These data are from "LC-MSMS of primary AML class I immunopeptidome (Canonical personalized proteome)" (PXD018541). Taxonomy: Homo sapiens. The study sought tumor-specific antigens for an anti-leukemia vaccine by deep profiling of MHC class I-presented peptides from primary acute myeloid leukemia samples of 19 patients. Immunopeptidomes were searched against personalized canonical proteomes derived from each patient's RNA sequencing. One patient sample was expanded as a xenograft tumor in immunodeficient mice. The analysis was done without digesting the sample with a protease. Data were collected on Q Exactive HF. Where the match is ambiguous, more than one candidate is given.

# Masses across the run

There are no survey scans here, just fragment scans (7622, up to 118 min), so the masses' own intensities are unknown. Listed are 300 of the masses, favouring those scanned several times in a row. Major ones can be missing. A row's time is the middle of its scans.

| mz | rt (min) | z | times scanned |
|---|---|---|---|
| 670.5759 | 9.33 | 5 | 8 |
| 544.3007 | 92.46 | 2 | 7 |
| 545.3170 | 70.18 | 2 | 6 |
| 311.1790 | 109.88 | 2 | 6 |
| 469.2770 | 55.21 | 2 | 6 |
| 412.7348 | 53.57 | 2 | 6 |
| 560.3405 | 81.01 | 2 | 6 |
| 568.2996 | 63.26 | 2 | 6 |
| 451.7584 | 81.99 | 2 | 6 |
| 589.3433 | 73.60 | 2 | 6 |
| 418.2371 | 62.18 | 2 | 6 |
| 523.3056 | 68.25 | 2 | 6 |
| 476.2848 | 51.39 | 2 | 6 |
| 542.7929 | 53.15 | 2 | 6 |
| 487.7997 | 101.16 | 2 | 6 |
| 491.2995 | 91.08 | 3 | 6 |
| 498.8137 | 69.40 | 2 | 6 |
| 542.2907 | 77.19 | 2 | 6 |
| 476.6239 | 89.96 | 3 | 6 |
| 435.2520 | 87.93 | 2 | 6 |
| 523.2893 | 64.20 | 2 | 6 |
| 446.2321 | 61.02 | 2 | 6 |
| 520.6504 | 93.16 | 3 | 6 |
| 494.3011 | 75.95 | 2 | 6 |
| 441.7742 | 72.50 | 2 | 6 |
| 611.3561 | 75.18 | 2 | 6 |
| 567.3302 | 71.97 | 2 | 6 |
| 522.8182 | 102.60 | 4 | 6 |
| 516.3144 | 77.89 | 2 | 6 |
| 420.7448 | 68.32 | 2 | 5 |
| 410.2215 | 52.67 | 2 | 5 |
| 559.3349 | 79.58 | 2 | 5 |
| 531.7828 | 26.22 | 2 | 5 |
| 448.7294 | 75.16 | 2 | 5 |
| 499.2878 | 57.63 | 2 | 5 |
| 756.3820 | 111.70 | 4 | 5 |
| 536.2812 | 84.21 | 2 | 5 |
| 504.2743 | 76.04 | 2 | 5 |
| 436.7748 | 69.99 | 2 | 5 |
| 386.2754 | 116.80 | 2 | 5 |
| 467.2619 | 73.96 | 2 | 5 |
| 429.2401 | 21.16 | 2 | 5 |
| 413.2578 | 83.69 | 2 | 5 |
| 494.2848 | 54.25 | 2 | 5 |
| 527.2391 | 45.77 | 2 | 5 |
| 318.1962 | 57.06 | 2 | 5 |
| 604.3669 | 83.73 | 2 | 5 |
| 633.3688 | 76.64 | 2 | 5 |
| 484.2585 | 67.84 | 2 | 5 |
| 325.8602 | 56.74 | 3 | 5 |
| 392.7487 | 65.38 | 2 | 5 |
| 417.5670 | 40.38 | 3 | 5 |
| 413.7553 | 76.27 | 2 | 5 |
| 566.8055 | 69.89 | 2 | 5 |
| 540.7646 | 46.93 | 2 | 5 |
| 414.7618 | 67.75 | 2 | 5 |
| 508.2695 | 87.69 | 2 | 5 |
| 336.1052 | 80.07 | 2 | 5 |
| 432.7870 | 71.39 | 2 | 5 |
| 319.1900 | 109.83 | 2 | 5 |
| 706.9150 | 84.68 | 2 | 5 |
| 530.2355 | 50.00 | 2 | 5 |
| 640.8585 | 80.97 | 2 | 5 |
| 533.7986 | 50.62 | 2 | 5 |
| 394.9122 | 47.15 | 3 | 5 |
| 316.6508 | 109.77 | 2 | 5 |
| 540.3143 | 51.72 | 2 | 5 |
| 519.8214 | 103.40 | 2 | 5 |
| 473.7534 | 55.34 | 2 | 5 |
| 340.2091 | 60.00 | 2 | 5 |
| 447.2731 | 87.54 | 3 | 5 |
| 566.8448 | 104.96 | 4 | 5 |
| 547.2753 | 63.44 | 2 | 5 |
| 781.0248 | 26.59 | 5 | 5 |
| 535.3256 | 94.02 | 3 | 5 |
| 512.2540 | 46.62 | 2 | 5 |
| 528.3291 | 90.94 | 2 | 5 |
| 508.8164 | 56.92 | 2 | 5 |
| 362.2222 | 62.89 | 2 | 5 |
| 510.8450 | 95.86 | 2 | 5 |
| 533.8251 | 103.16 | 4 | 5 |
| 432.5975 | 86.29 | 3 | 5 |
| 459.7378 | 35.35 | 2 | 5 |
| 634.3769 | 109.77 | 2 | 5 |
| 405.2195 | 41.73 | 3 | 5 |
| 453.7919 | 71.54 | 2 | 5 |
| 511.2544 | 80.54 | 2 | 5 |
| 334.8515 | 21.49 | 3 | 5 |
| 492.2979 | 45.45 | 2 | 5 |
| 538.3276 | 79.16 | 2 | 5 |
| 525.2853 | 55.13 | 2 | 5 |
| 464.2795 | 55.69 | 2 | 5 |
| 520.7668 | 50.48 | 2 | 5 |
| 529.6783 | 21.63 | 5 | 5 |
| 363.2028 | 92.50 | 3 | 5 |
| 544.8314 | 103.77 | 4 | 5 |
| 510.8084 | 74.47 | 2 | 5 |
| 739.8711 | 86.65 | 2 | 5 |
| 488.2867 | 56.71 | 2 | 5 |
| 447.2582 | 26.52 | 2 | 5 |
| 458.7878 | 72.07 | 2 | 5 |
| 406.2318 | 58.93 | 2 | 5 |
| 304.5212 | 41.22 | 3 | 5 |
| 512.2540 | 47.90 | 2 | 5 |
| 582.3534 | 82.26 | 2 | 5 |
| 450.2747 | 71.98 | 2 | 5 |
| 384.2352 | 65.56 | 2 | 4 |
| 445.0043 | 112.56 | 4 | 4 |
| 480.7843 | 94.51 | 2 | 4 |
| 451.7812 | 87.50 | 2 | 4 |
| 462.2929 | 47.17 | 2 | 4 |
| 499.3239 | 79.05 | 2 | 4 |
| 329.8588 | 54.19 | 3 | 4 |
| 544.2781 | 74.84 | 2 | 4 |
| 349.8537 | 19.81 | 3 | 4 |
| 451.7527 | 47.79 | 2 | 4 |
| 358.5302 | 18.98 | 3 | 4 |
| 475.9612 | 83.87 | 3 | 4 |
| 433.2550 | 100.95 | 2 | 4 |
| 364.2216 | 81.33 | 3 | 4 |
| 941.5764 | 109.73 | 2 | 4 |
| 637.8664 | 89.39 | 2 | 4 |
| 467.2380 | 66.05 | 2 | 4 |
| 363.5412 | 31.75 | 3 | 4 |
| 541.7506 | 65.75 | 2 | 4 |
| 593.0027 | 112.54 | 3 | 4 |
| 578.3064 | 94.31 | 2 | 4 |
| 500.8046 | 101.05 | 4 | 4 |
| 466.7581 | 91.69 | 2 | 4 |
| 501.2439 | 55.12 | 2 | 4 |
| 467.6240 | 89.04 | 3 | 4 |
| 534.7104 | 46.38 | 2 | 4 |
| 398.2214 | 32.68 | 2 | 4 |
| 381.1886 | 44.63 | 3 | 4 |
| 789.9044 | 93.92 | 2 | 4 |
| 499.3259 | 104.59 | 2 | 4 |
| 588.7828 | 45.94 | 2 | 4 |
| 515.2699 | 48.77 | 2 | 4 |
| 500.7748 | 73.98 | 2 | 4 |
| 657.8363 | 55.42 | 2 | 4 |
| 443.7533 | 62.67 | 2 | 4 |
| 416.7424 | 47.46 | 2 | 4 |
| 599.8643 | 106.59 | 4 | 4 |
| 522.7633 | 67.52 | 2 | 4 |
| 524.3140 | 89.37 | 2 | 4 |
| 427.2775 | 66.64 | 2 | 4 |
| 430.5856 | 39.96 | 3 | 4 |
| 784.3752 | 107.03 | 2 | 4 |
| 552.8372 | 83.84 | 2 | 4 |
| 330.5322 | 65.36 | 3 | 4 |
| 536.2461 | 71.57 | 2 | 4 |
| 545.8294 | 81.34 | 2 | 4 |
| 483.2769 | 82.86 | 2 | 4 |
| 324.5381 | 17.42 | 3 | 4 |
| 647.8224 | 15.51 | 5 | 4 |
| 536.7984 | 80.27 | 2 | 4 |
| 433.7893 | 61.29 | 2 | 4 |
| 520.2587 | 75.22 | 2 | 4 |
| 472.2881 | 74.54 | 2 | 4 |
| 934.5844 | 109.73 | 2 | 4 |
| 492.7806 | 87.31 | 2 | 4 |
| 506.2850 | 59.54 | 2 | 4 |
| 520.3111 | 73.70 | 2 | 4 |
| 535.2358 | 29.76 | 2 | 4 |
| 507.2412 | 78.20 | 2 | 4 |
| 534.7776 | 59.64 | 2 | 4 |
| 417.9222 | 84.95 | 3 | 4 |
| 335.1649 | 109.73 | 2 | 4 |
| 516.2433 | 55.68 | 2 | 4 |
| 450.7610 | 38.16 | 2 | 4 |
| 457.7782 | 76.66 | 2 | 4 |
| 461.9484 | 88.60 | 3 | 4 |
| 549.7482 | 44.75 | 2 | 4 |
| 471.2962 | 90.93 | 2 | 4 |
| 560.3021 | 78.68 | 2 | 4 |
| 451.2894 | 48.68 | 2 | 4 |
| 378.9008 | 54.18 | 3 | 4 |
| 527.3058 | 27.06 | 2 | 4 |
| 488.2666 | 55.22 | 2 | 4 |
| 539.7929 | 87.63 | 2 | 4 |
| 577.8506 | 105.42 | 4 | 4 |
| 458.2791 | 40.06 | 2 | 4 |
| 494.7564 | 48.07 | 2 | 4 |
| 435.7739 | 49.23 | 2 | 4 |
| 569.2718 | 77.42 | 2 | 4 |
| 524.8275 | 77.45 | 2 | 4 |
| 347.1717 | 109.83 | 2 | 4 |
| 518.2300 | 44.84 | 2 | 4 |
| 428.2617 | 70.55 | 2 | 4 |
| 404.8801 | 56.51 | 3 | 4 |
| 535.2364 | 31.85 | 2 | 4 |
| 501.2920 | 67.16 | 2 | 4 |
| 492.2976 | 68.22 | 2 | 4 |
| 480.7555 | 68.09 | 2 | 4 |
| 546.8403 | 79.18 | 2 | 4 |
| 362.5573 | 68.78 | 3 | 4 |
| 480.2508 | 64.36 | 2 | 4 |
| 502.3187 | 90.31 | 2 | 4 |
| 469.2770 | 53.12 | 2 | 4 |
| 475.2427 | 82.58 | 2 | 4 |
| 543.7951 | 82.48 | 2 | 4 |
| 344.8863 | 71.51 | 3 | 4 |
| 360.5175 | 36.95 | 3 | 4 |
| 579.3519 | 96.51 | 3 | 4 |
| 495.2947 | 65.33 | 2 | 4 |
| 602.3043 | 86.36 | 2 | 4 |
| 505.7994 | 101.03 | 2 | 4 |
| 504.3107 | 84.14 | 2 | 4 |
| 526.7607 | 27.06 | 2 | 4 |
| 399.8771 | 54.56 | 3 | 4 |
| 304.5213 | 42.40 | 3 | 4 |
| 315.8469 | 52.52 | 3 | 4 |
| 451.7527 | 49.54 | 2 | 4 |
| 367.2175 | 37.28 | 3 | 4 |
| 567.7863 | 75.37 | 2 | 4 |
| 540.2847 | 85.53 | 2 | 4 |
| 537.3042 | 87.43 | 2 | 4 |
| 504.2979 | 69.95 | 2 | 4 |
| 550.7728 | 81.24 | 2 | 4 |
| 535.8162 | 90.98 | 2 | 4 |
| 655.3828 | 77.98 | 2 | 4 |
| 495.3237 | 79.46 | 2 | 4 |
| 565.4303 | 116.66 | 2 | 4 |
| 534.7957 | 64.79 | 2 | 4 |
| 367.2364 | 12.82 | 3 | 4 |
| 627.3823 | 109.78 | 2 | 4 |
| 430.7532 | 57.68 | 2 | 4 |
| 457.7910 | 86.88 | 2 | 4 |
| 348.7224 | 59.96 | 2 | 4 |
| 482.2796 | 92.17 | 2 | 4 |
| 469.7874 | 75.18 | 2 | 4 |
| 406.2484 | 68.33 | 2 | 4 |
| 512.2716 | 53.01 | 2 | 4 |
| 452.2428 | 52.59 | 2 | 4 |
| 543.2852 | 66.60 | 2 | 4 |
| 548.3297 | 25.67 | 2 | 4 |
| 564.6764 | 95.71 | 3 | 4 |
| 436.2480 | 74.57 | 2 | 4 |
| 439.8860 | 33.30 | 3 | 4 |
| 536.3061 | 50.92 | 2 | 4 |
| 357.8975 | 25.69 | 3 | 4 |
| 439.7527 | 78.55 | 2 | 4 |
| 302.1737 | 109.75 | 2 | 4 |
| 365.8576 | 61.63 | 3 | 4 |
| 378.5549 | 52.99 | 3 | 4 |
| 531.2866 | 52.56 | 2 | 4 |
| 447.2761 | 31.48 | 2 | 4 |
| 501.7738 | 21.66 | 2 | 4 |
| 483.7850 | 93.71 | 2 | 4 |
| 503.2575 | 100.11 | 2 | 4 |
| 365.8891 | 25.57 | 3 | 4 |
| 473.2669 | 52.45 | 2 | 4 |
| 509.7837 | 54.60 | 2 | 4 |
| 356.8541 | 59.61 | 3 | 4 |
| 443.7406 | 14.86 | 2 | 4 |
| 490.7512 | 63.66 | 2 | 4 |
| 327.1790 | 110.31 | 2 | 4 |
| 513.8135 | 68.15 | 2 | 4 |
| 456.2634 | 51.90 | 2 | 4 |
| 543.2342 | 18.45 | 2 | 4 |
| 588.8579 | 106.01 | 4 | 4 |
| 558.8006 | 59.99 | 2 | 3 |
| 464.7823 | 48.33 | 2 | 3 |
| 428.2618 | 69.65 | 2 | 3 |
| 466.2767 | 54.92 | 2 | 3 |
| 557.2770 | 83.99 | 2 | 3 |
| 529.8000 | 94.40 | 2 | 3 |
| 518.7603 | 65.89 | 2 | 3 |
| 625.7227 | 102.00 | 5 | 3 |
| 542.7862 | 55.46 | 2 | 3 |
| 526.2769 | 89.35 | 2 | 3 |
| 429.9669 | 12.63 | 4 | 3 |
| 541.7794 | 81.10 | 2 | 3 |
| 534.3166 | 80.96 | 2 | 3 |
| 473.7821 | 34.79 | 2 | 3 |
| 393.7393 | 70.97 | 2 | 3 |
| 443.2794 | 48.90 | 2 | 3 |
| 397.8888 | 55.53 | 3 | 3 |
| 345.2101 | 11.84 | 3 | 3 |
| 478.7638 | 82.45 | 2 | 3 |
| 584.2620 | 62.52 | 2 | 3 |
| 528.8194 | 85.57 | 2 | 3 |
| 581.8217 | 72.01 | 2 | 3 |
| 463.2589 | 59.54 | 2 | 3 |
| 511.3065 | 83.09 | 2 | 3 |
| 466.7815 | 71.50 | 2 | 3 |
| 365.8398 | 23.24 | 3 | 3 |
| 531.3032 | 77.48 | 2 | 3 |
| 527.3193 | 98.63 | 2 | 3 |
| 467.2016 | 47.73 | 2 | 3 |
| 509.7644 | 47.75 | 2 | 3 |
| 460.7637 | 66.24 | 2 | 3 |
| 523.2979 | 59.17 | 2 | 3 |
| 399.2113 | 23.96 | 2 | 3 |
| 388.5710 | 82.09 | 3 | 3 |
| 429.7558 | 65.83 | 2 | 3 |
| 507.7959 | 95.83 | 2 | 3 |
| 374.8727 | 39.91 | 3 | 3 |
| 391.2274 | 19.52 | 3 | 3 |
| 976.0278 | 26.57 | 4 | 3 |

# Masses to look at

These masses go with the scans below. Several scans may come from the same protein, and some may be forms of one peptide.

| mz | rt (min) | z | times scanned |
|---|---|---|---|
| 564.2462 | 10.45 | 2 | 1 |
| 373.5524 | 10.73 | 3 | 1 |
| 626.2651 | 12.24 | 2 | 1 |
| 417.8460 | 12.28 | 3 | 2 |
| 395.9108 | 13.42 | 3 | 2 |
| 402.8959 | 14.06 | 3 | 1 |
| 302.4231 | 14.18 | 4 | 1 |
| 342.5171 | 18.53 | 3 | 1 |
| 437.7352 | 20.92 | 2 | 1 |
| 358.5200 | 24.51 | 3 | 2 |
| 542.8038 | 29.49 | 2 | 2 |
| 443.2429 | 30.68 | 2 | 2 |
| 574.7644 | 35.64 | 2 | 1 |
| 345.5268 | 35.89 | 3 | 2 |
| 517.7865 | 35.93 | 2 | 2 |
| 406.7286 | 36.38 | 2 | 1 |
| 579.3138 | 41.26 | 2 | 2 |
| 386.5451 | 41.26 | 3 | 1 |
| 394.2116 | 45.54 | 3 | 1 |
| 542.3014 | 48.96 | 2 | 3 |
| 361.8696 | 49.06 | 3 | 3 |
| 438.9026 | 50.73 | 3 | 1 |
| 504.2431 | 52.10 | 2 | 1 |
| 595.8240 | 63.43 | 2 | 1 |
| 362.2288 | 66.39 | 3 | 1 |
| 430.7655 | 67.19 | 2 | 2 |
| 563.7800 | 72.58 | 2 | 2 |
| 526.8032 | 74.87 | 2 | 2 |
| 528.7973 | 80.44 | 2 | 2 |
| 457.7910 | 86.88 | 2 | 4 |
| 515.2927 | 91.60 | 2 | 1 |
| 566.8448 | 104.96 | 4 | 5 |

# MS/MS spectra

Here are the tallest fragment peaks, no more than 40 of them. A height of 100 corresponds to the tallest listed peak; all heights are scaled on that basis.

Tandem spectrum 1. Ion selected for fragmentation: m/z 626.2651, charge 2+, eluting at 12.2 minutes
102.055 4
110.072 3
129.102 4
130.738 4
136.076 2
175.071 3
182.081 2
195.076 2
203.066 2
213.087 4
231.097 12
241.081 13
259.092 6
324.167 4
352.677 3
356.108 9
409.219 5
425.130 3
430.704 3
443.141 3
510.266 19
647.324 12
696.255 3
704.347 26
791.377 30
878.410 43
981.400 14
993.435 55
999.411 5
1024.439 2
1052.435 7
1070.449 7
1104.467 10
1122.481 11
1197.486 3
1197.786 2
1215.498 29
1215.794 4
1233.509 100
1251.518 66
Fragment ions: 182.081 [y1 +Y], 409.219 [y3 +RA], 510.266 [y4 +T], 647.324 [y5 +H], 324.167 [y5++], 704.347 [y6 +G], 352.677 [y6++], 791.377 [y7 +S], 878.410 [y8 +S], 993.435 [y9 +D], 1122.481 [y10 +E], 259.092 [b2 +EE], 999.411 [b9], 1070.449 [b10 +A], 430.704 [y8-H2O++], 1104.467 [y10-H2O], 241.081 [b2-H2O], 356.108 [b3-H2O], 443.141 [b4-H2O], 981.400 [b9-H2O], 1052.435 [b10-H2O], 102.055 [a1], 231.097 [a2], 1251.518 [prec], 175.071 [internal-SS], 203.066 [internal-DS], 110.072 [immonium H], 136.076 [immonium Y]
Plausible peptides:
1. EEDSSGHTRAY | 99%
Protein: DNA mismatch repair protein Msh6 (MSH6, P52701)

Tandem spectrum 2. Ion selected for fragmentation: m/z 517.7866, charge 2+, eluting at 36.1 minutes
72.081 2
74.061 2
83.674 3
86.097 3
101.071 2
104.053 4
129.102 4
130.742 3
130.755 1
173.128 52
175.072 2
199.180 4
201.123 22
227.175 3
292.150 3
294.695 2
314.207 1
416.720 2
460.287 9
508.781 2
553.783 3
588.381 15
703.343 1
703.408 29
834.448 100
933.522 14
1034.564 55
Fragment ions: 460.287 [y4], 588.381 [y5 +K], 294.695 [y5++], 703.408 [y6 +D], 834.448 [y7 +M], 933.522 [y8 +V], 201.123 [b2 +TV], 416.720 [b7++], 74.061 [a1], 173.128 [a2], 508.781 [prec-H2O++], 1034.564 [prec], 72.081 [immonium V], 86.097 [immonium L/I], 104.053 [immonium M]
Plausible peptides:
1. TVMDKTRAL | 99%
Protein: Caspase recruitment domain-containing protein 16 (CARD16, Q5EG05) (or a close relative)

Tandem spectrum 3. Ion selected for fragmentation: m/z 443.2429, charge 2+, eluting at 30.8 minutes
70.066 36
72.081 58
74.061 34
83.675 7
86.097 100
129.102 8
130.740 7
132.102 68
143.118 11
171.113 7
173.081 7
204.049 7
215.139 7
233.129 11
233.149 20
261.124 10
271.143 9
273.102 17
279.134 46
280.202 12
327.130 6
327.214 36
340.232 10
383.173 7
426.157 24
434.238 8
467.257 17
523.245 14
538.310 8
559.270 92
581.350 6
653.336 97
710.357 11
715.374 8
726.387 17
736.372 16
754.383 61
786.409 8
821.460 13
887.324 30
Fragment ions: 132.102 [y1 +I], 233.149 [y2 +T], 559.270 [y6], 715.374 [y7 +R], 786.409 [y8 +A], 171.113 [b2 +VA], 327.214 [b3 +R], 538.310 [b6 +PGG], 653.336 [b7 +D], 754.383 [b8 +T], 215.139 [y2-H2O], 736.372 [b8-H2O], 143.118 [a2], 726.387 [a8], 434.238 [prec-H2O++], 327.130 [internal-PGGD], 70.066 [immonium P], 72.081 [immonium V], 74.061 [immonium T], 86.097 [immonium L/I]
Plausible peptides:
1. VARPGGDTI | 99%
Protein: Adenosine 5'-monophosphoramidase HINT1 (HINT1, P49773)

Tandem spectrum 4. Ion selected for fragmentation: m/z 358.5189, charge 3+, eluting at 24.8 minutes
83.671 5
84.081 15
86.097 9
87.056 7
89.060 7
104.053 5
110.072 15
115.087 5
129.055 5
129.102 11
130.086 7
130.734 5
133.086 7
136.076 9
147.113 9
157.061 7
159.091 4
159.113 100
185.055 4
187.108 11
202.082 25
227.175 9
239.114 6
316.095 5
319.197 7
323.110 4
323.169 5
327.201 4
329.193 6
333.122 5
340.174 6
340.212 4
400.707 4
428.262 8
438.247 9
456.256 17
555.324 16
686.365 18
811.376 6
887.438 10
Fragment ions: 147.113 [y1 +K], 319.197 [y3 +TA], 456.256 [y4 +H], 555.324 [y5 +V], 686.365 [y6 +M], 400.707 [y7++ +N], 887.438 [y8 +S], 187.108 [b2 +SV], 129.102 [y1-H2O], 130.086 [y1-NH3], 438.247 [y4-H2O], 159.113 [a2], 202.082 [internal-SN], 239.114 [internal-HT], 333.122 [internal-SNM], 84.081 [immonium K-NH3], 87.056 [immonium N], 104.053 [immonium M], 110.072 [immonium H]
Plausible peptides:
1. SVSNMVHTAK | 99%
Protein: Rab3 GTPase-activating protein catalytic subunit (RAB3GAP1, Q15042)

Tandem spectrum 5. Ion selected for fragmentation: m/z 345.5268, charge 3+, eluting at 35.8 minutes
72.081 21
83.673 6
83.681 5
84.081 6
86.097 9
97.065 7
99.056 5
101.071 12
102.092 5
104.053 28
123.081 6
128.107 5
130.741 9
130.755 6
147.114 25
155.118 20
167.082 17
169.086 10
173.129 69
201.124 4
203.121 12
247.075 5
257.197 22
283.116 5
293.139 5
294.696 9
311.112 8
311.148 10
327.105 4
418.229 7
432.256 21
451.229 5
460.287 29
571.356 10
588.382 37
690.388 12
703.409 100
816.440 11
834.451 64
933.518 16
The same neutral mass as scan 2, in a different charge state and at about the same time. Recurring here: scan 2's b2, y4, y5, y5++, y6, y7 and y8.
Fragment ions: 460.287 [y4], 588.382 [y5 +K], 294.696 [y5++], 703.409 [y6 +D], 834.451 [y7 +M], 933.518 [y8 +V], 201.124 [b2 +TV], 571.356 [y5-NH3], 816.440 [y7-H2O], 173.129 [a2], 247.075 [internal-MD], 72.081 [immonium V], 84.081 [immonium K-NH3], 86.097 [immonium L/I], 104.053 [immonium M]
Plausible peptides:
1. TVMDKTRAL | 99%
Protein: Caspase recruitment domain-containing protein 16 (CARD16, Q5EG05) (or a close relative)

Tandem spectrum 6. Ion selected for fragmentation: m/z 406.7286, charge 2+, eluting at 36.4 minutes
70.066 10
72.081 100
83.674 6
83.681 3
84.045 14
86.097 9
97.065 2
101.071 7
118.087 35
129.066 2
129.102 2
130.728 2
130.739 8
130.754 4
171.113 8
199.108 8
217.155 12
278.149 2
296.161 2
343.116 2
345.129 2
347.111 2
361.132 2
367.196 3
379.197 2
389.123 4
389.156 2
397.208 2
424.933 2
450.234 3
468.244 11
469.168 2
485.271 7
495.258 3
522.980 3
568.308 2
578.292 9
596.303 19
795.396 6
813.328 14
Fragment ions: 118.087 [y1 +V], 217.155 [y2 +V], 199.108 [b2 +TP], 296.161 [b3 +P], 397.208 [b4 +T], 468.244 [b5 +A], 596.303 [b6 +Q], 278.149 [b3-H2O], 379.197 [b4-H2O], 450.234 [b5-H2O], 578.292 [b6-H2O], 171.113 [a2], 568.308 [a6], 367.196 [internal-PPTA], 495.258 [internal-PPTAQ], 70.066 [immonium P], 72.081 [immonium V], 84.045 [immonium Q-NH3], 101.071 [immonium Q]
Plausible peptides:
1. TPPTAQVV | 99%
Protein: F-actin-capping protein subunit alpha-1 (CAPZA1, P52907)

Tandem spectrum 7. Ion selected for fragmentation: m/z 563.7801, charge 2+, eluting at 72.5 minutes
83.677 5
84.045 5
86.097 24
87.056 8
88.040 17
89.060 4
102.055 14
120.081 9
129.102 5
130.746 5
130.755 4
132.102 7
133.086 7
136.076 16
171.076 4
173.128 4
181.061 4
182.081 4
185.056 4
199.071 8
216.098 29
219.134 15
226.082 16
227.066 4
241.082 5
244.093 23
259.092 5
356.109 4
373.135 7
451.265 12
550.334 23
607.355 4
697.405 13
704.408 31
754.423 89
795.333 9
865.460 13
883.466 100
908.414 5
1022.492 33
Fragment ions: 182.081 [y1 +Y], 451.265 [y3 +RL], 550.334 [y4 +V], 697.405 [y5 +F], 754.423 [y6 +G], 883.466 [y7 +E], 244.093 [b2 +NE], 373.135 [b3 +E], 865.460 [y7-H2O], 226.082 [b2-H2O], 227.066 [b2-NH3], 356.109 [b3-NH3], 87.056 [a1], 216.098 [a2], 241.082 [internal-EE-H2O], 259.092 [internal-EE], 84.045 [immonium E-H2O], 86.097 [immonium L/I], 102.055 [immonium E], 120.081 [immonium F], 136.076 [immonium Y]
Plausible peptides:
1. NEEGFVRLY | 99%
Protein: Denticleless protein homolog (DTL, Q9NZJ0)

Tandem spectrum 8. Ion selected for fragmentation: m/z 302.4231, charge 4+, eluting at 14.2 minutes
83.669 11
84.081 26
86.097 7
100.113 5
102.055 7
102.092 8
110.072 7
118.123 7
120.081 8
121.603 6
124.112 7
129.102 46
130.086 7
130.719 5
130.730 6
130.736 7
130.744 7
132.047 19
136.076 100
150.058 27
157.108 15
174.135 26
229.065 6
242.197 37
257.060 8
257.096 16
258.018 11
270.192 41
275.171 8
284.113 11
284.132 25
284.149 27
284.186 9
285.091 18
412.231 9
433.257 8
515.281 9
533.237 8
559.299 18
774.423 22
Fragment ions: 275.171 [y2 +QK], 412.231 [y3 +H], 559.299 [y4 +F], 774.423 [y6 +SK], 270.192 [b2 +RI], 433.257 [b3 +Y], 129.102 [y1-H2O], 130.086 [y1-NH3], 242.197 [a2], 84.081 [immonium K-NH3], 86.097 [immonium L/I], 110.072 [immonium H], 120.081 [immonium F], 136.076 [immonium Y]
Plausible peptides:
1. RIYSKFHQK | 99%
Protein: Protein MMS22-like (MMS22L, Q6ZRQ5)

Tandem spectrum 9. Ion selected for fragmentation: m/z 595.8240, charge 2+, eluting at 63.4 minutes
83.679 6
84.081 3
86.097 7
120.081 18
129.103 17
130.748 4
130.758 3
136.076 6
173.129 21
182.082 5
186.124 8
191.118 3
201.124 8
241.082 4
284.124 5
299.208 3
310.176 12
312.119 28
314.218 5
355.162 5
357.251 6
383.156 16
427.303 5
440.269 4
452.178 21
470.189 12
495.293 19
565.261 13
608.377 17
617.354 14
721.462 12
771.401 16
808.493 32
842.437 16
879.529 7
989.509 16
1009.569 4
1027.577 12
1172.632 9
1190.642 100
Fragment ions: 182.082 [y1 +Y], 310.176 [y2 +K], 495.293 [y4 +GK], 608.377 [y5 +L], 721.462 [y6 +L], 808.493 [y7 +S], 879.529 [y8 +A], 440.269 [y8++], 241.082 [b2 +[Gln->pyro-Glu]-QE], 312.119 [b3 +A], 383.156 [b4 +A], 470.189 [b5 +S], 1009.569 [b10], 452.178 [b5-H2O], 565.261 [b6-H2O], 284.124 [a3], 355.162 [a4], 1190.642 [prec], 186.124 [internal-GK], 299.208 [internal-LGK], 314.218 [internal-GKK], 427.303 [internal-LGKK], 84.081 [immonium K-NH3], 86.097 [immonium L/I], 136.076 [immonium Y]
Plausible peptides:
1. [Gln->pyro-Glu]-QEAASLLGKKY | 99%
Protein: Nuclear autoantigenic sperm protein (NASP, P49321)
Probable co-eluting peptide: SIFAGQNDPLK, charge 2, m/z 595.31; its peaks: 201.124 [b2], 357.251 [y3], 771.401 [y7], 842.437 [y8], 989.509 [y9]

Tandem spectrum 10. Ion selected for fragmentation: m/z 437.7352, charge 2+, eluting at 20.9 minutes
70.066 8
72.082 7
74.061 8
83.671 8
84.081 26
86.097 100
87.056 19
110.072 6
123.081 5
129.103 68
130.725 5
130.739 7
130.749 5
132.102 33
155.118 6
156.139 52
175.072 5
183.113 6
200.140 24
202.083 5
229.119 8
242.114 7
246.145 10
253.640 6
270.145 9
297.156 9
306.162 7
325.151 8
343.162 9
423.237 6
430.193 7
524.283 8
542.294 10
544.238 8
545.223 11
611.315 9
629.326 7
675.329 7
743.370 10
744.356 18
Fragment ions: 132.102 [y1 +L], 246.145 [y2 +N], 675.329 [y7], 200.140 [b2 +KA], 542.294 [b6], 629.326 [b7 +S], 743.370 [b8 +N], 229.119 [y2-NH3], 183.113 [b2-NH3], 423.237 [b5-H2O], 524.283 [b6-H2O], 611.315 [b7-H2O], 306.162 [b7-H2O++], 202.083 [internal-SN], 242.114 [internal-PGS], 343.162 [internal-PGST], 430.193 [internal-PGSTS], 544.238 [internal-PGSTSN], 70.066 [immonium P], 74.061 [immonium T], 84.081 [immonium K-NH3], 86.097 [immonium L/I], 87.056 [immonium N]
Plausible peptides:
1. KAPGSTSNL | 99%
Protein: G2 and S phase-expressed protein 1 (GTSE1, Q9NYZ3)

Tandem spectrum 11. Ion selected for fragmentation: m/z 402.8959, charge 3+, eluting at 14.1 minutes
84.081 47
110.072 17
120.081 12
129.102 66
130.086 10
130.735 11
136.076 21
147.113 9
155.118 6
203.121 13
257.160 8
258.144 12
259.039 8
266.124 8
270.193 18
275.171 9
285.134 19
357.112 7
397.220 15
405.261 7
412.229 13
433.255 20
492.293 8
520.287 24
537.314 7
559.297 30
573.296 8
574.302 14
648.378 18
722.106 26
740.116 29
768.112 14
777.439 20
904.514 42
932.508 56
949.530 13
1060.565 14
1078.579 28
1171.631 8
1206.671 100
The same neutral mass as scan 8, in a different charge state and at about the same time. Recurring here: scan 8's b2, b3, y2, y3 and y4.
Fragment ions: 147.113 [y1 +K], 275.171 [y2 +Q], 412.229 [y3 +H], 559.297 [y4 +F], 270.193 [b2 +RI], 433.255 [b3 +Y], 520.287 [b4 +S], 648.378 [b5 +K], 932.508 [b7 +FH], 1060.565 [b8 +Q], 129.102 [y1-H2O], 130.086 [y1-NH3], 257.160 [y2-H2O], 258.144 [y2-NH3], 777.439 [b6-H2O], 405.261 [a3], 492.293 [a4], 904.514 [a7], 397.220 [prec-NH3+++], 1206.671 [prec], 84.081 [immonium K-NH3], 110.072 [immonium H], 120.081 [immonium F], 136.076 [immonium Y]
Plausible peptides:
1. RIYSKFHQK | 99%
Protein: Protein MMS22-like (MMS22L, Q6ZRQ5)

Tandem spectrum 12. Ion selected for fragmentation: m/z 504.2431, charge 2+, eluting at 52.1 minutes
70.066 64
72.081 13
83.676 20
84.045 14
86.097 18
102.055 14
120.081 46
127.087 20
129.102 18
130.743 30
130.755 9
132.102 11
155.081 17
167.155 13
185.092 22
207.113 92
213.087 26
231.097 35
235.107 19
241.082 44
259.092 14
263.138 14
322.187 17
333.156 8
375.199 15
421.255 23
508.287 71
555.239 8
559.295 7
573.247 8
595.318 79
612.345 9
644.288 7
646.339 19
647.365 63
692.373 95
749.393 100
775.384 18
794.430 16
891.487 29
Fragment ions: 322.187 [y2 +RF], 421.255 [y3 +V], 508.287 [y4 +S], 595.318 [y5 +S], 692.373 [y6 +P], 749.393 [y7 +G], 375.199 [y7++], 259.092 [b2 +EE], 241.082 [b2-H2O], 102.055 [a1], 231.097 [a2], 127.087 [internal-GP-CO], 155.081 [internal-GP], 185.092 [internal-PS], 70.066 [immonium P], 72.081 [immonium V], 84.045 [immonium E-H2O], 120.081 [immonium F]
Plausible peptides:
1. EEGPSSVRF | 99%
Protein: NHL repeat-containing protein 3 (NHLRC3, Q5JS37)

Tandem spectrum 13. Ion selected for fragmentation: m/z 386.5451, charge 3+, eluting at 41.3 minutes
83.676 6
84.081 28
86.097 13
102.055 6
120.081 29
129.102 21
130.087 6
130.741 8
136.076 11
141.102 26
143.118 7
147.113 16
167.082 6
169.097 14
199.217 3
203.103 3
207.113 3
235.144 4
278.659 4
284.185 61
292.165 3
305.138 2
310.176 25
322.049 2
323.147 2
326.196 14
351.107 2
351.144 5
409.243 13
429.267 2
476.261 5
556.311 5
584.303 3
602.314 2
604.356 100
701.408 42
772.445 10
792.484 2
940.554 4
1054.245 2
Fragment ions: 147.113 [y1 +K], 310.176 [y2 +Y], 409.243 [y3 +V], 556.311 [y4 +F], 278.659 [y4++], 602.314 [b6], 129.102 [y1-H2O], 130.087 [y1-NH3], 292.165 [y2-H2O], 584.303 [b6-H2O], 84.081 [immonium K-NH3], 102.055 [immonium E], 120.081 [immonium F], 136.076 [immonium Y]
Plausible peptides:
1. KVTEGSFVYK | 90%
Protein: Rab GDP dissociation inhibitor beta (GDI2, P50395)

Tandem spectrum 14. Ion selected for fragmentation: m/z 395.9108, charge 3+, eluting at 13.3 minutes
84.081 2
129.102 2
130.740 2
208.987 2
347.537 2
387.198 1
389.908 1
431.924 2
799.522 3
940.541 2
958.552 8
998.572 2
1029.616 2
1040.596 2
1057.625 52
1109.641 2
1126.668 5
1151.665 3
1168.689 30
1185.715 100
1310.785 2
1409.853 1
Fragment ions: 799.522 [y7], 1029.616 [y9 +TE], 387.198 [b3 +RTE], 940.541 [b8], 129.102 [y1-H2O], 389.908 [prec-H2O+++], 1185.715 [prec], 84.081 [immonium K-NH3]
Plausible peptides:
1. RTEGARLRVK | 90%
Protein: Tyrosine-protein kinase Fes/Fps (FES, P07332)

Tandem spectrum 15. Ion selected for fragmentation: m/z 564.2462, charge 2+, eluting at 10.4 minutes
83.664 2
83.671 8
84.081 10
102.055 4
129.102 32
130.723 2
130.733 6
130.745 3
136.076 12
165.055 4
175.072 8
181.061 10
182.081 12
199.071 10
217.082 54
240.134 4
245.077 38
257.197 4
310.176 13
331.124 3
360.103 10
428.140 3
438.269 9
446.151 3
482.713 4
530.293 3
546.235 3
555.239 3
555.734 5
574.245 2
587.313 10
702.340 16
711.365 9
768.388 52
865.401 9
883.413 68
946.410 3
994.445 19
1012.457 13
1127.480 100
Fragment ions: 182.081 [y1 +Y], 310.176 [y2 +K], 438.269 [y3 +K], 711.365 [y6 +GSE], 768.388 [y7 +G], 883.413 [y8 +D], 1012.457 [y9 +E], 245.077 [b2 +DE], 360.103 [b3 +D], 946.410 [b9], 865.401 [y8-H2O], 994.445 [y9-H2O], 217.082 [a2], 555.239 [prec-H2O++], 555.734 [prec-NH3++], 1127.480 [prec], 257.197 [internal-KK], 331.124 [internal-GGSE], 84.081 [immonium K-NH3], 102.055 [immonium E], 136.076 [immonium Y]
Plausible peptides:
1. DEDGGSEKKY | 99%
Protein: Lysine-specific histone demethylase 2 (KDM1B, Q8NB78)

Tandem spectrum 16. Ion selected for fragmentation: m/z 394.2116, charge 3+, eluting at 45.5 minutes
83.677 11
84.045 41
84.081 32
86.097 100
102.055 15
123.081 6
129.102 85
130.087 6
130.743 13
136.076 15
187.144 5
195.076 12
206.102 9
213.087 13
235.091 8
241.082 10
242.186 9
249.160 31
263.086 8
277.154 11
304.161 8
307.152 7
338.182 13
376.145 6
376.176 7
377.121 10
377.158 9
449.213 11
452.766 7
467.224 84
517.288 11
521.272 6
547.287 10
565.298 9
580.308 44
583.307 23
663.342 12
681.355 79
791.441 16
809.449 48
Fragment ions: 338.182 [y2 +RY], 467.224 [y3 +E], 580.308 [y4 +L], 681.355 [y5 +T], 809.449 [y6 +K], 449.213 [y3-H2O], 663.342 [y5-H2O], 791.441 [y6-H2O], 452.766 [y7-H2O++], 517.288 [y8-H2O++], 241.082 [b2-H2O], 583.307 [b5-H2O], 102.055 [a1], 242.186 [internal-IK], 84.045 [immonium E-H2O], 84.081 [immonium K-NH3], 86.097 [immonium L/I], 136.076 [immonium Y]
Plausible peptides:
1. EEIKTLERY | 99%
Protein: Terminal nucleotidyltransferase 5C (TENT5C, Q5VWP2)

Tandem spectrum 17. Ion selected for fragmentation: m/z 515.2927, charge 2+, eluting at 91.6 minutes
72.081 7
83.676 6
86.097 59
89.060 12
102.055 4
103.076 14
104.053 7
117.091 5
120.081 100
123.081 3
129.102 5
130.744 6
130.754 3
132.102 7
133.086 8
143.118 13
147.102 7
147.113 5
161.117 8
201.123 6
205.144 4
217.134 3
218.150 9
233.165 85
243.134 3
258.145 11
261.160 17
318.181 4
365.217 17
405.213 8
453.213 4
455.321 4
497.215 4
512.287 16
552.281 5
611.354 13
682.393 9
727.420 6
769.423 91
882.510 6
Fragment ions: 147.113 [y1 +K], 218.150 [y2 +A], 365.217 [y3 +F], 512.287 [y4 +F], 611.354 [y5 +V], 682.393 [y6 +A], 769.423 [y7 +S], 882.510 [y8 +L], 261.160 [b2 +FL], 129.102 [y1-H2O], 201.123 [y2-NH3], 233.165 [a2], 258.145 [internal-SAV], 318.181 [internal-AVF], 405.213 [internal-SAVF], 72.081 [immonium V], 86.097 [immonium L/I], 120.081 [immonium F]
Plausible peptides:
1. FLSAVFFAK | 99%
Protein: Large ribosomal subunit protein bL33m (MRPL33, O75394)

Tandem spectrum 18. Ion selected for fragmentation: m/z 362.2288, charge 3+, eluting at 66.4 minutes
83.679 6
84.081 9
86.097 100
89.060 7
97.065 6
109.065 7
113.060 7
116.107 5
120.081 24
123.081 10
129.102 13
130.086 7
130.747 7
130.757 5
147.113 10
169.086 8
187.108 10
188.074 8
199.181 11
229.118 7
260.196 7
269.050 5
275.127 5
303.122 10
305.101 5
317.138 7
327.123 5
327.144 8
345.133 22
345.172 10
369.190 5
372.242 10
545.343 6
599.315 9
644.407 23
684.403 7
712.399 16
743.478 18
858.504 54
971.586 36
Fragment ions: 147.113 [y1 +K], 260.196 [y2 +L], 545.343 [y4 +RE], 644.407 [y5 +V], 743.478 [y6 +V], 372.242 [y6++], 858.504 [y7 +D], 971.586 [y8 +L], 129.102 [y1-H2O], 130.086 [y1-NH3], 199.181 [a2], 229.118 [internal-LD], 84.081 [immonium K-NH3], 86.097 [immonium L/I]
Plausible peptides:
1. ILDVVRELK | 98%
Protein: Protein zyg-11 homolog B (ZYG11B, Q9C0D3)

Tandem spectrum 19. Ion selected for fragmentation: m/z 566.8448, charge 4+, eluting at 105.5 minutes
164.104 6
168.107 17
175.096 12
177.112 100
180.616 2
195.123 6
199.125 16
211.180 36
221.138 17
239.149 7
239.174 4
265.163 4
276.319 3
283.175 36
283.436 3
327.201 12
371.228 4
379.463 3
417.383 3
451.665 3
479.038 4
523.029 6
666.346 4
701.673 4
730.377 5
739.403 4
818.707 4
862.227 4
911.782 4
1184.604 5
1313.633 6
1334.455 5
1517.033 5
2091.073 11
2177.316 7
Fragment ions: no ion series assigned
Plausible peptides: unassigned

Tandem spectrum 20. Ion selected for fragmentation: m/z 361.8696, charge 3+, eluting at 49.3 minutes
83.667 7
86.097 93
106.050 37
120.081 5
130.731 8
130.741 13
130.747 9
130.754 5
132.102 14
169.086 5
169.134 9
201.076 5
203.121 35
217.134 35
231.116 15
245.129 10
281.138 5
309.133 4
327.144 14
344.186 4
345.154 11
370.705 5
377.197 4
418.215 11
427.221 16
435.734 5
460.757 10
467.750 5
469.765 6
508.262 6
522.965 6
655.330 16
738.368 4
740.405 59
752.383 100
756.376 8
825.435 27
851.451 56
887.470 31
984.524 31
Fragment ions: 132.102 [y1 +I], 740.405 [y6], 370.705 [y6++], 887.470 [y7 +F], 984.524 [y8 +P], 851.451 [b7], 467.750 [b8-H2O++], 169.134 [a2], 217.134 [internal-PF-CO], 245.129 [internal-PF], 508.262 [internal-HRVD], 752.383 [internal-PFHRVD], 86.097 [immonium L/I], 120.081 [immonium F]
Plausible peptides:
1. VPFHRVDTI | 99%
Protein: Galectin-9 (LGALS9, O00182) (or a close relative)

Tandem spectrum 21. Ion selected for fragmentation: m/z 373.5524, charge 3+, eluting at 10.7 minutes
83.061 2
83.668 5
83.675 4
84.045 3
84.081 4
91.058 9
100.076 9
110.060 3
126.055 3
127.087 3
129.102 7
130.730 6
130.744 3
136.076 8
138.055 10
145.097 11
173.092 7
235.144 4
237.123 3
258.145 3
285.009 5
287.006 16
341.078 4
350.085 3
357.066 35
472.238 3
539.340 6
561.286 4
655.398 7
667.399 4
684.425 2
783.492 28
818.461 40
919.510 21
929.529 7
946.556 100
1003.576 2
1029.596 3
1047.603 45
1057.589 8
Fragment ions: 684.425 [y5], 783.492 [y6 +V], 946.556 [y7 +Y], 1047.603 [y8 +T], 173.092 [b2 +AT], 129.102 [y1-H2O], 539.340 [y4-NH3], 667.399 [y5-NH3], 929.529 [y7-NH3], 1029.596 [y8-H2O], 145.097 [a2], 84.045 [immonium Q-NH3], 84.081 [immonium K-NH3], 136.076 [immonium Y]
Plausible peptides:
1. ATYVQPRRK | 95%
Protein: Cleavage and polyadenylation specificity factor subunit 2 (CPSF2, Q9P2I0)

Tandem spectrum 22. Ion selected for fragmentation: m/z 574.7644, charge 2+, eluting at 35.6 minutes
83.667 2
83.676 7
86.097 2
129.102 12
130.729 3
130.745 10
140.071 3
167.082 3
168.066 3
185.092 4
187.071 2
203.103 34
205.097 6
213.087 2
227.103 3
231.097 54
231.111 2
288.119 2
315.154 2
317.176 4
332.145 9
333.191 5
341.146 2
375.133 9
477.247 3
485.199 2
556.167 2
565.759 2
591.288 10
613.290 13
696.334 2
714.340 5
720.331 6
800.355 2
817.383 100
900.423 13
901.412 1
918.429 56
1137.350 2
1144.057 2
Fragment ions: 205.097 [y1 +W], 333.191 [y2 +K], 477.247 [y4 +GS], 591.288 [y5 +N], 720.331 [y6 +E], 817.383 [y7 +P], 918.429 [y8 +T], 231.097 [b2 +TE], 332.145 [b3 +T], 800.355 [y7-NH3], 900.423 [y8-H2O], 901.412 [y8-NH3], 213.087 [b2-H2O], 203.103 [a2], 565.759 [prec-H2O++], 227.103 [internal-PE], 341.146 [internal-PEN], 485.199 [internal-PENGS], 613.290 [internal-PENGSK]
Plausible peptides:
1. TETPENGSKW | 99%
Protein: T-cell surface protein tactile (CD96, P40200)

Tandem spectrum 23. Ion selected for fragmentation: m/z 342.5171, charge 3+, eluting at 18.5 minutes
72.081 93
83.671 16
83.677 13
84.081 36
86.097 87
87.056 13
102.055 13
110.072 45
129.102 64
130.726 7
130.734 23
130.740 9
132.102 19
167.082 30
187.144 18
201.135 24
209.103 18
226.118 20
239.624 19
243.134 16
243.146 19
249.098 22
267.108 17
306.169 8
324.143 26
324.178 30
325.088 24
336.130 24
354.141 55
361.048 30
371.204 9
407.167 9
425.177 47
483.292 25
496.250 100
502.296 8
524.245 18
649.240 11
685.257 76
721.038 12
Fragment ions: 132.102 [y1 +L], 502.296 [y4 +NKQ], 354.141 [b3 +SEH], 425.177 [b4 +A], 524.245 [b5 +V], 243.134 [y2-NH3], 336.130 [b3-H2O], 407.167 [b4-H2O], 496.250 [a5], 371.204 [internal-NKQ], 72.081 [immonium V], 84.081 [immonium K-NH3], 86.097 [immonium L/I], 87.056 [immonium N], 102.055 [immonium E], 110.072 [immonium H]
Plausible peptides:
1. SEHAVNKQL | 99%
Protein: Cytosolic iron-sulfur assembly component 2B (CIAO2B, Q9Y3D0)

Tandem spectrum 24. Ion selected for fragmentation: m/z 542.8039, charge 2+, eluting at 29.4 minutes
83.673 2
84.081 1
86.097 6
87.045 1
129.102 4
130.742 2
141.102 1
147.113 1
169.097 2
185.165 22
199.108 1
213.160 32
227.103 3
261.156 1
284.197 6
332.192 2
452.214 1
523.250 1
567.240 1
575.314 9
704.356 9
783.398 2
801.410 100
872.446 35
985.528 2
Fragment ions: 147.113 [y1 +K], 261.156 [y2 +N], 332.192 [y3 +A], 575.314 [y6 +GSV], 704.356 [y7 +E], 801.410 [y8 +P], 872.446 [y9 +A], 985.528 [y10 +L], 213.160 [b2 +VL], 284.197 [b3 +A], 129.102 [y1-H2O], 783.398 [y8-H2O], 185.165 [a2], 141.102 [internal-AP-CO], 169.097 [internal-AP], 199.108 [internal-PE-CO], 227.103 [internal-PE], 84.081 [immonium K-NH3], 86.097 [immonium L/I]
Plausible peptides:
1. VLAPEGSVANK | 99%
Protein: Ras GTPase-activating protein-binding protein 1 (G3BP1, Q13283)

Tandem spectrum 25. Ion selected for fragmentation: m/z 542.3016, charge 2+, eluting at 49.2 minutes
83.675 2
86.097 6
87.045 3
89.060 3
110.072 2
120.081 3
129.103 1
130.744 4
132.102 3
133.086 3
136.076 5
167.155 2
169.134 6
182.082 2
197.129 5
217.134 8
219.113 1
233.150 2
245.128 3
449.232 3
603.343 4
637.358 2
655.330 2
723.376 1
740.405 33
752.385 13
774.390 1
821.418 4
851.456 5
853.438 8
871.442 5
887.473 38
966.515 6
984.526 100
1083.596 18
Same neutral mass as scan 20, at another charge and at about the same time. Shared peaks include that scan's b7, y1, y6, y7 and y8.
Fragment ions: 132.102 [y1 +I], 233.150 [y2 +T], 603.343 [y5 +RVD], 740.405 [y6 +H], 887.473 [y7 +F], 984.526 [y8 +P], 197.129 [b2 +VP], 637.358 [b5 +FHR], 851.456 [b7 +VD], 723.376 [y6-NH3], 966.515 [y8-H2O], 169.134 [a2], 1083.596 [prec], 217.134 [internal-PF-CO], 245.128 [internal-PF], 752.385 [internal-PFHRVD], 86.097 [immonium L/I], 110.072 [immonium H], 120.081 [immonium F]
Plausible peptides:
1. VPFHRVDTI | 98%
Protein: Galectin-9 (LGALS9, O00182) (or a close relative)

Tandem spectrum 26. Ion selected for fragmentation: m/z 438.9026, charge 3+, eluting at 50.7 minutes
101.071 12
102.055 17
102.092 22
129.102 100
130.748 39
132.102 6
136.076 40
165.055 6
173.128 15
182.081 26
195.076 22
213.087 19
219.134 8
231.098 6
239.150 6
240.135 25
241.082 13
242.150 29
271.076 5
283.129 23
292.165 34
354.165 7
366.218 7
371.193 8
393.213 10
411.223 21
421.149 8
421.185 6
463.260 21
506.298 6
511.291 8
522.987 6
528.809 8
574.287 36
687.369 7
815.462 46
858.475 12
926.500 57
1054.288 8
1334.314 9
Fragment ions: 182.081 [y1 +Y], 283.129 [y2 +T], 411.223 [y3 +K], 574.287 [y4 +Y], 687.369 [y5 +I], 815.462 [y6 +K], 528.809 [y8++ +LQ], 393.213 [y3-H2O], 926.500 [y7-NH3], 463.260 [y7-H2O++], 241.082 [b2-H2O], 354.165 [b3-H2O], 102.055 [a1], 231.098 [a2], 242.150 [internal-LQ], 292.165 [internal-YK], 371.193 [internal-ELQ], 506.298 [internal-IYKT], 101.071 [immonium Q], 136.076 [immonium Y]
Plausible peptides:
1. EELQKIYKTY | 99%
Protein: Sorting nexin-14 (SNX14, Q9Y5W7)

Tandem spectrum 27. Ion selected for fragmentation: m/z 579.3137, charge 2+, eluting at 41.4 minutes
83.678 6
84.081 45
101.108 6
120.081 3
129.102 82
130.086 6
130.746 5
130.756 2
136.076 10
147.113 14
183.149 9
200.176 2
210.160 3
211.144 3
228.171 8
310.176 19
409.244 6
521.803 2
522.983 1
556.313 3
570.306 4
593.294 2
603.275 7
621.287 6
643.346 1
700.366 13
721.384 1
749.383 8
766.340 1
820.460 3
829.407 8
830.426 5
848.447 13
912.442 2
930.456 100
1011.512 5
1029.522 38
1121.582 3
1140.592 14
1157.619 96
The same neutral mass as scan 13, at another charge and at about the same time. Recurring here: that scan's y1, y2, y3 and y4.
Fragment ions: 147.113 [y1 +K], 310.176 [y2 +Y], 409.244 [y3 +V], 556.313 [y4 +F], 643.346 [y5 +S], 700.366 [y6 +G], 829.407 [y7 +E], 930.456 [y8 +T], 1029.522 [y9 +V], 228.171 [b2 +KV], 749.383 [b7], 848.447 [b8 +V], 1011.512 [b9 +Y], 129.102 [y1-H2O], 130.086 [y1-NH3], 912.442 [y8-H2O], 210.160 [b2-H2O], 211.144 [b2-NH3], 101.108 [a1], 200.176 [a2], 721.384 [a7], 820.460 [a8], 570.306 [prec-H2O++], 1157.619 [prec], 84.081 [immonium K-NH3], 120.081 [immonium F], 136.076 [immonium Y]
Plausible peptides:
1. KVTEGSFVYK | 99%
Protein: Rab GDP dissociation inhibitor beta (GDI2, P50395)

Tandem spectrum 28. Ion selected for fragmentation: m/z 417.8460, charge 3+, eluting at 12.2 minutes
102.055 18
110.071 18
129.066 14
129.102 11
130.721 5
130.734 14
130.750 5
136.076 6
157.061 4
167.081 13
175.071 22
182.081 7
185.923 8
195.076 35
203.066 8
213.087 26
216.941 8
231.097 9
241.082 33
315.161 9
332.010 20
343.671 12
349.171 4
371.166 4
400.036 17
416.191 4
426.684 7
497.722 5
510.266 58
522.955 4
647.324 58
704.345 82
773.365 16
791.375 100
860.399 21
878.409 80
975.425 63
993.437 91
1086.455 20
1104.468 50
The same neutral mass as scan 1, at another charge and at about the same time. Shared peaks include scan 1's y1, y4, y5, y6, y7, y8 and y9.
Fragment ions: 182.081 [y1 +Y], 510.266 [y4 +TRA], 647.324 [y5 +H], 704.345 [y6 +G], 791.375 [y7 +S], 878.409 [y8 +S], 993.437 [y9 +D], 315.161 [y5-H2O++], 343.671 [y6-H2O++], 773.365 [y7-H2O], 860.399 [y8-H2O], 975.425 [y9-H2O], 1104.468 [y10-H2O], 241.082 [b2-H2O], 102.055 [a1], 231.097 [a2], 157.061 [internal-SS-H2O], 175.071 [internal-SS], 203.066 [internal-DS], 110.071 [immonium H], 136.076 [immonium Y]
Plausible peptides:
1. EEDSSGHTRAY | 99%
Protein: DNA mismatch repair protein Msh6 (MSH6, P52701)

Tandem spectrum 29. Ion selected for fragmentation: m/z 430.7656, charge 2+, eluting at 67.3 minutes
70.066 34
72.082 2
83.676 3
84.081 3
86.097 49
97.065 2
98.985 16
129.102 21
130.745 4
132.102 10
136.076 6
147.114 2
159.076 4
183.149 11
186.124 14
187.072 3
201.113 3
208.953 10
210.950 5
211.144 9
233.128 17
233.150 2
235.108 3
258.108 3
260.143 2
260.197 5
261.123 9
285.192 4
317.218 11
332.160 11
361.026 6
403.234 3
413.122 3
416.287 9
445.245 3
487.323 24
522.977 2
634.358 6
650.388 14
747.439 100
Fragment ions: 132.102 [y1 +L], 260.197 [y2 +K], 317.218 [y3 +G], 416.287 [y4 +V], 487.323 [y5 +A], 650.388 [y6 +Y], 747.439 [y7 +P], 211.144 [b2 +LP], 445.245 [b4 +YA], 183.149 [a2], 186.124 [internal-GK], 233.128 [internal-PY-CO], 235.108 [internal-YA], 261.123 [internal-PY], 285.192 [internal-VGK], 332.160 [internal-PYA], 70.066 [immonium P], 72.082 [immonium V], 84.081 [immonium K-NH3], 86.097 [immonium L/I], 136.076 [immonium Y]
Plausible peptides:
1. LPYAVGKL | 99%
Protein: Cleavage and polyadenylation specificity factor subunit 2 (CPSF2, Q9P2I0)

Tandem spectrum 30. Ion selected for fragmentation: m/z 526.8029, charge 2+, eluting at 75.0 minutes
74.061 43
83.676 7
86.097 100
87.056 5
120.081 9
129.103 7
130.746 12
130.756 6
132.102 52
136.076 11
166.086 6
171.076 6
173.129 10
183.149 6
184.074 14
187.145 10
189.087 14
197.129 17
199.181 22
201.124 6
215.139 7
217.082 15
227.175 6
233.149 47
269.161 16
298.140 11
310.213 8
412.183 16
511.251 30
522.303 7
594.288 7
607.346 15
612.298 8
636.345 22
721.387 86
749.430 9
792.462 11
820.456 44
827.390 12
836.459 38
Fragment ions: 132.102 [y1 +I], 233.149 [y2 +T], 197.129 [b2 +VP], 310.213 [b3 +L], 607.346 [b6 +PAE], 721.387 [b7 +N], 820.456 [b8 +V], 215.139 [y2-H2O], 792.462 [a8], 173.129 [internal-VT-CO], 201.124 [internal-VT], 298.140 [internal-PAE], 412.183 [internal-PAEN], 511.251 [internal-PAENV], 612.298 [internal-PAENVT], 74.061 [immonium T], 86.097 [immonium L/I], 87.056 [immonium N]
Plausible peptides:
1. VPLPAENVTI | 99%
Protein: Ubiquitin-associated protein 2-like (UBAP2L, Q14157)

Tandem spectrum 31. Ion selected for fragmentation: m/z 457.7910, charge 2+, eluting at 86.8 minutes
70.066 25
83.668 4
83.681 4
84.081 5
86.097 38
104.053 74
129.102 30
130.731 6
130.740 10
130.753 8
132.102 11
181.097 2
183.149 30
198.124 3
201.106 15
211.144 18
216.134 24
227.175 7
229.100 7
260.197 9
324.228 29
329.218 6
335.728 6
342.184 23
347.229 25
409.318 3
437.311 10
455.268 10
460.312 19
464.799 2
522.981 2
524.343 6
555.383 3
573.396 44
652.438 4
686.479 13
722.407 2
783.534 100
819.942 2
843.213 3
Fragment ions: 132.102 [y1 +I], 260.197 [y2 +K], 347.229 [y3 +S], 460.312 [y4 +I], 573.396 [y5 +L], 686.479 [y6 +I], 783.534 [y7 +P], 229.100 [b2 +MP], 342.184 [b3 +I], 455.268 [b4 +L], 329.218 [y3-H2O], 555.383 [y5-H2O], 201.106 [a2], 183.149 [internal-PI-CO], 198.124 [internal-SK-H2O], 211.144 [internal-PI], 216.134 [internal-SK], 227.175 [internal-IL], 324.228 [internal-PIL], 437.311 [internal-PILI], 524.343 [internal-PILIS], 652.438 [internal-PILISK], 70.066 [immonium P], 84.081 [immonium K-NH3], 86.097 [immonium L/I], 104.053 [immonium M]
Plausible peptides:
1. MPILISKI | 99%
Protein: Beta-2-syntrophin (SNTB2, Q13425) (or a close relative)

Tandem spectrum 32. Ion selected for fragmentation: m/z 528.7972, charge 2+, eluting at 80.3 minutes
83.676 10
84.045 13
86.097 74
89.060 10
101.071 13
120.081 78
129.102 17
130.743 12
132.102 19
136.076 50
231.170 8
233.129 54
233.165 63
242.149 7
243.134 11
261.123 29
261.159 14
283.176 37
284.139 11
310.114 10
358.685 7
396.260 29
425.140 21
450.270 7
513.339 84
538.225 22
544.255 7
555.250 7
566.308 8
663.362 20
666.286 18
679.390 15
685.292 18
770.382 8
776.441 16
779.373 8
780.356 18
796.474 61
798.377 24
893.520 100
Fragment ions: 231.170 [y2 +IV], 513.339 [y5 +PGK], 796.474 [y7 +PW], 893.520 [y8 +P], 261.123 [b2 +YP], 544.255 [b4 +PW], 233.129 [a2], 283.176 [internal-PGK], 284.139 [internal-PW], 396.260 [internal-PGKI], 566.308 [internal-PWPGK], 663.362 [internal-PPWPGK], 679.390 [internal-PWPGKI], 86.097 [immonium L/I], 136.076 [immonium Y]
Plausible peptides:
1. YPPWPGKIV | 99%
Protein: Cytokine-like nuclear factor N-PAC (GLYR1, Q49A26)

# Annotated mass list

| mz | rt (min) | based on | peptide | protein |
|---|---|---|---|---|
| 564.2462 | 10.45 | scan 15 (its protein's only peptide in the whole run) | DEDGGSEKKY | KDM1B (rests on one peptide) |
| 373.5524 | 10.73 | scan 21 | ATYVQPRRK | CPSF2 |
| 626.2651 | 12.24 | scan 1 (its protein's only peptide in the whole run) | EEDSSGHTRAY | MSH6 (rests on one peptide) |
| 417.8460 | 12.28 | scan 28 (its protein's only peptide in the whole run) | EEDSSGHTRAY | MSH6 (rests on one peptide) |
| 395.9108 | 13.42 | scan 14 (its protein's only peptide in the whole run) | RTEGARLRVK | FES (rests on one peptide) |
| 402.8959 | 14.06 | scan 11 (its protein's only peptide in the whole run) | RIYSKFHQK | MMS22L (rests on one peptide) |
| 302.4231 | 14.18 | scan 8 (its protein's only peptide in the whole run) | RIYSKFHQK | MMS22L (rests on one peptide) |
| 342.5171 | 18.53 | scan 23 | SEHAVNKQL | CIAO2B |
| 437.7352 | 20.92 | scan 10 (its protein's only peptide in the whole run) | KAPGSTSNL | GTSE1 (rests on one peptide) |
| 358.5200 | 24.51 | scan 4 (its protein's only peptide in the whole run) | SVSNMVHTAK | RAB3GAP1 (rests on one peptide) |
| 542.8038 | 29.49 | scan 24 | VLAPEGSVANK | G3BP1 |
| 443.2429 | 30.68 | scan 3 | VARPGGDTI | HINT1 |
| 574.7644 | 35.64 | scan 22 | TETPENGSKW | CD96 |
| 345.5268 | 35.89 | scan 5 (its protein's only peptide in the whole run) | TVMDKTRAL | CARD16 (or a close relative) (rests on one peptide) |
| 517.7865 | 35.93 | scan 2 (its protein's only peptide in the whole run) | TVMDKTRAL | CARD16 (or a close relative) (rests on one peptide) |
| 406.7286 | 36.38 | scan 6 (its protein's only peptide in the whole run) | TPPTAQVV | CAPZA1 (rests on one peptide) |
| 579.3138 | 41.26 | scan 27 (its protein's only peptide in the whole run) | KVTEGSFVYK | GDI2 (rests on one peptide) |
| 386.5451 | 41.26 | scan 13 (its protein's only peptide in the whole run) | KVTEGSFVYK | GDI2 (rests on one peptide) |
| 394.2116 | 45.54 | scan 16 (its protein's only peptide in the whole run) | EEIKTLERY | TENT5C (rests on one peptide) |
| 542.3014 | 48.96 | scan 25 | VPFHRVDTI | LGALS9 (or a close relative) |
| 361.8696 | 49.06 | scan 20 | VPFHRVDTI | LGALS9 (or a close relative) |
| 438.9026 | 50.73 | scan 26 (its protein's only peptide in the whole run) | EELQKIYKTY | SNX14 (rests on one peptide) |
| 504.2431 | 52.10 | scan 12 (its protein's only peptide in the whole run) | EEGPSSVRF | NHLRC3 (rests on one peptide) |
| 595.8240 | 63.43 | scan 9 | [Gln->pyro-Glu]-QEAASLLGKKY | NASP |
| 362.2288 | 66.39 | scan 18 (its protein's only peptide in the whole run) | ILDVVRELK | ZYG11B (rests on one peptide) |
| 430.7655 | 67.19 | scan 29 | LPYAVGKL | CPSF2 |
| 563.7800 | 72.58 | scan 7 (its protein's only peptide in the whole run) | NEEGFVRLY | DTL (rests on one peptide) |
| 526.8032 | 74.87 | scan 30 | VPLPAENVTI | UBAP2L |
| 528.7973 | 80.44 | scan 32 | YPPWPGKIV | GLYR1 |
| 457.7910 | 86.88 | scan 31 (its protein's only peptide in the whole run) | MPILISKI | SNTB2 (or a close relative) (rests on one peptide) |
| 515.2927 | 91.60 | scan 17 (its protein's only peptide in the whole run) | FLSAVFFAK | MRPL33 (rests on one peptide) |
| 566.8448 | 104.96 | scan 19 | likely a PEG-type polymer or detergent, one of a series 44.026 Da apart in neutral mass | - |

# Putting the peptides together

- Scans 21 and 29: 2 peptides of Cleavage and polyadenylation specificity factor subunit 2 (CPSF2, Q9P2I0). These scans cover residues 71-78 and 205-213 of its 782 residues.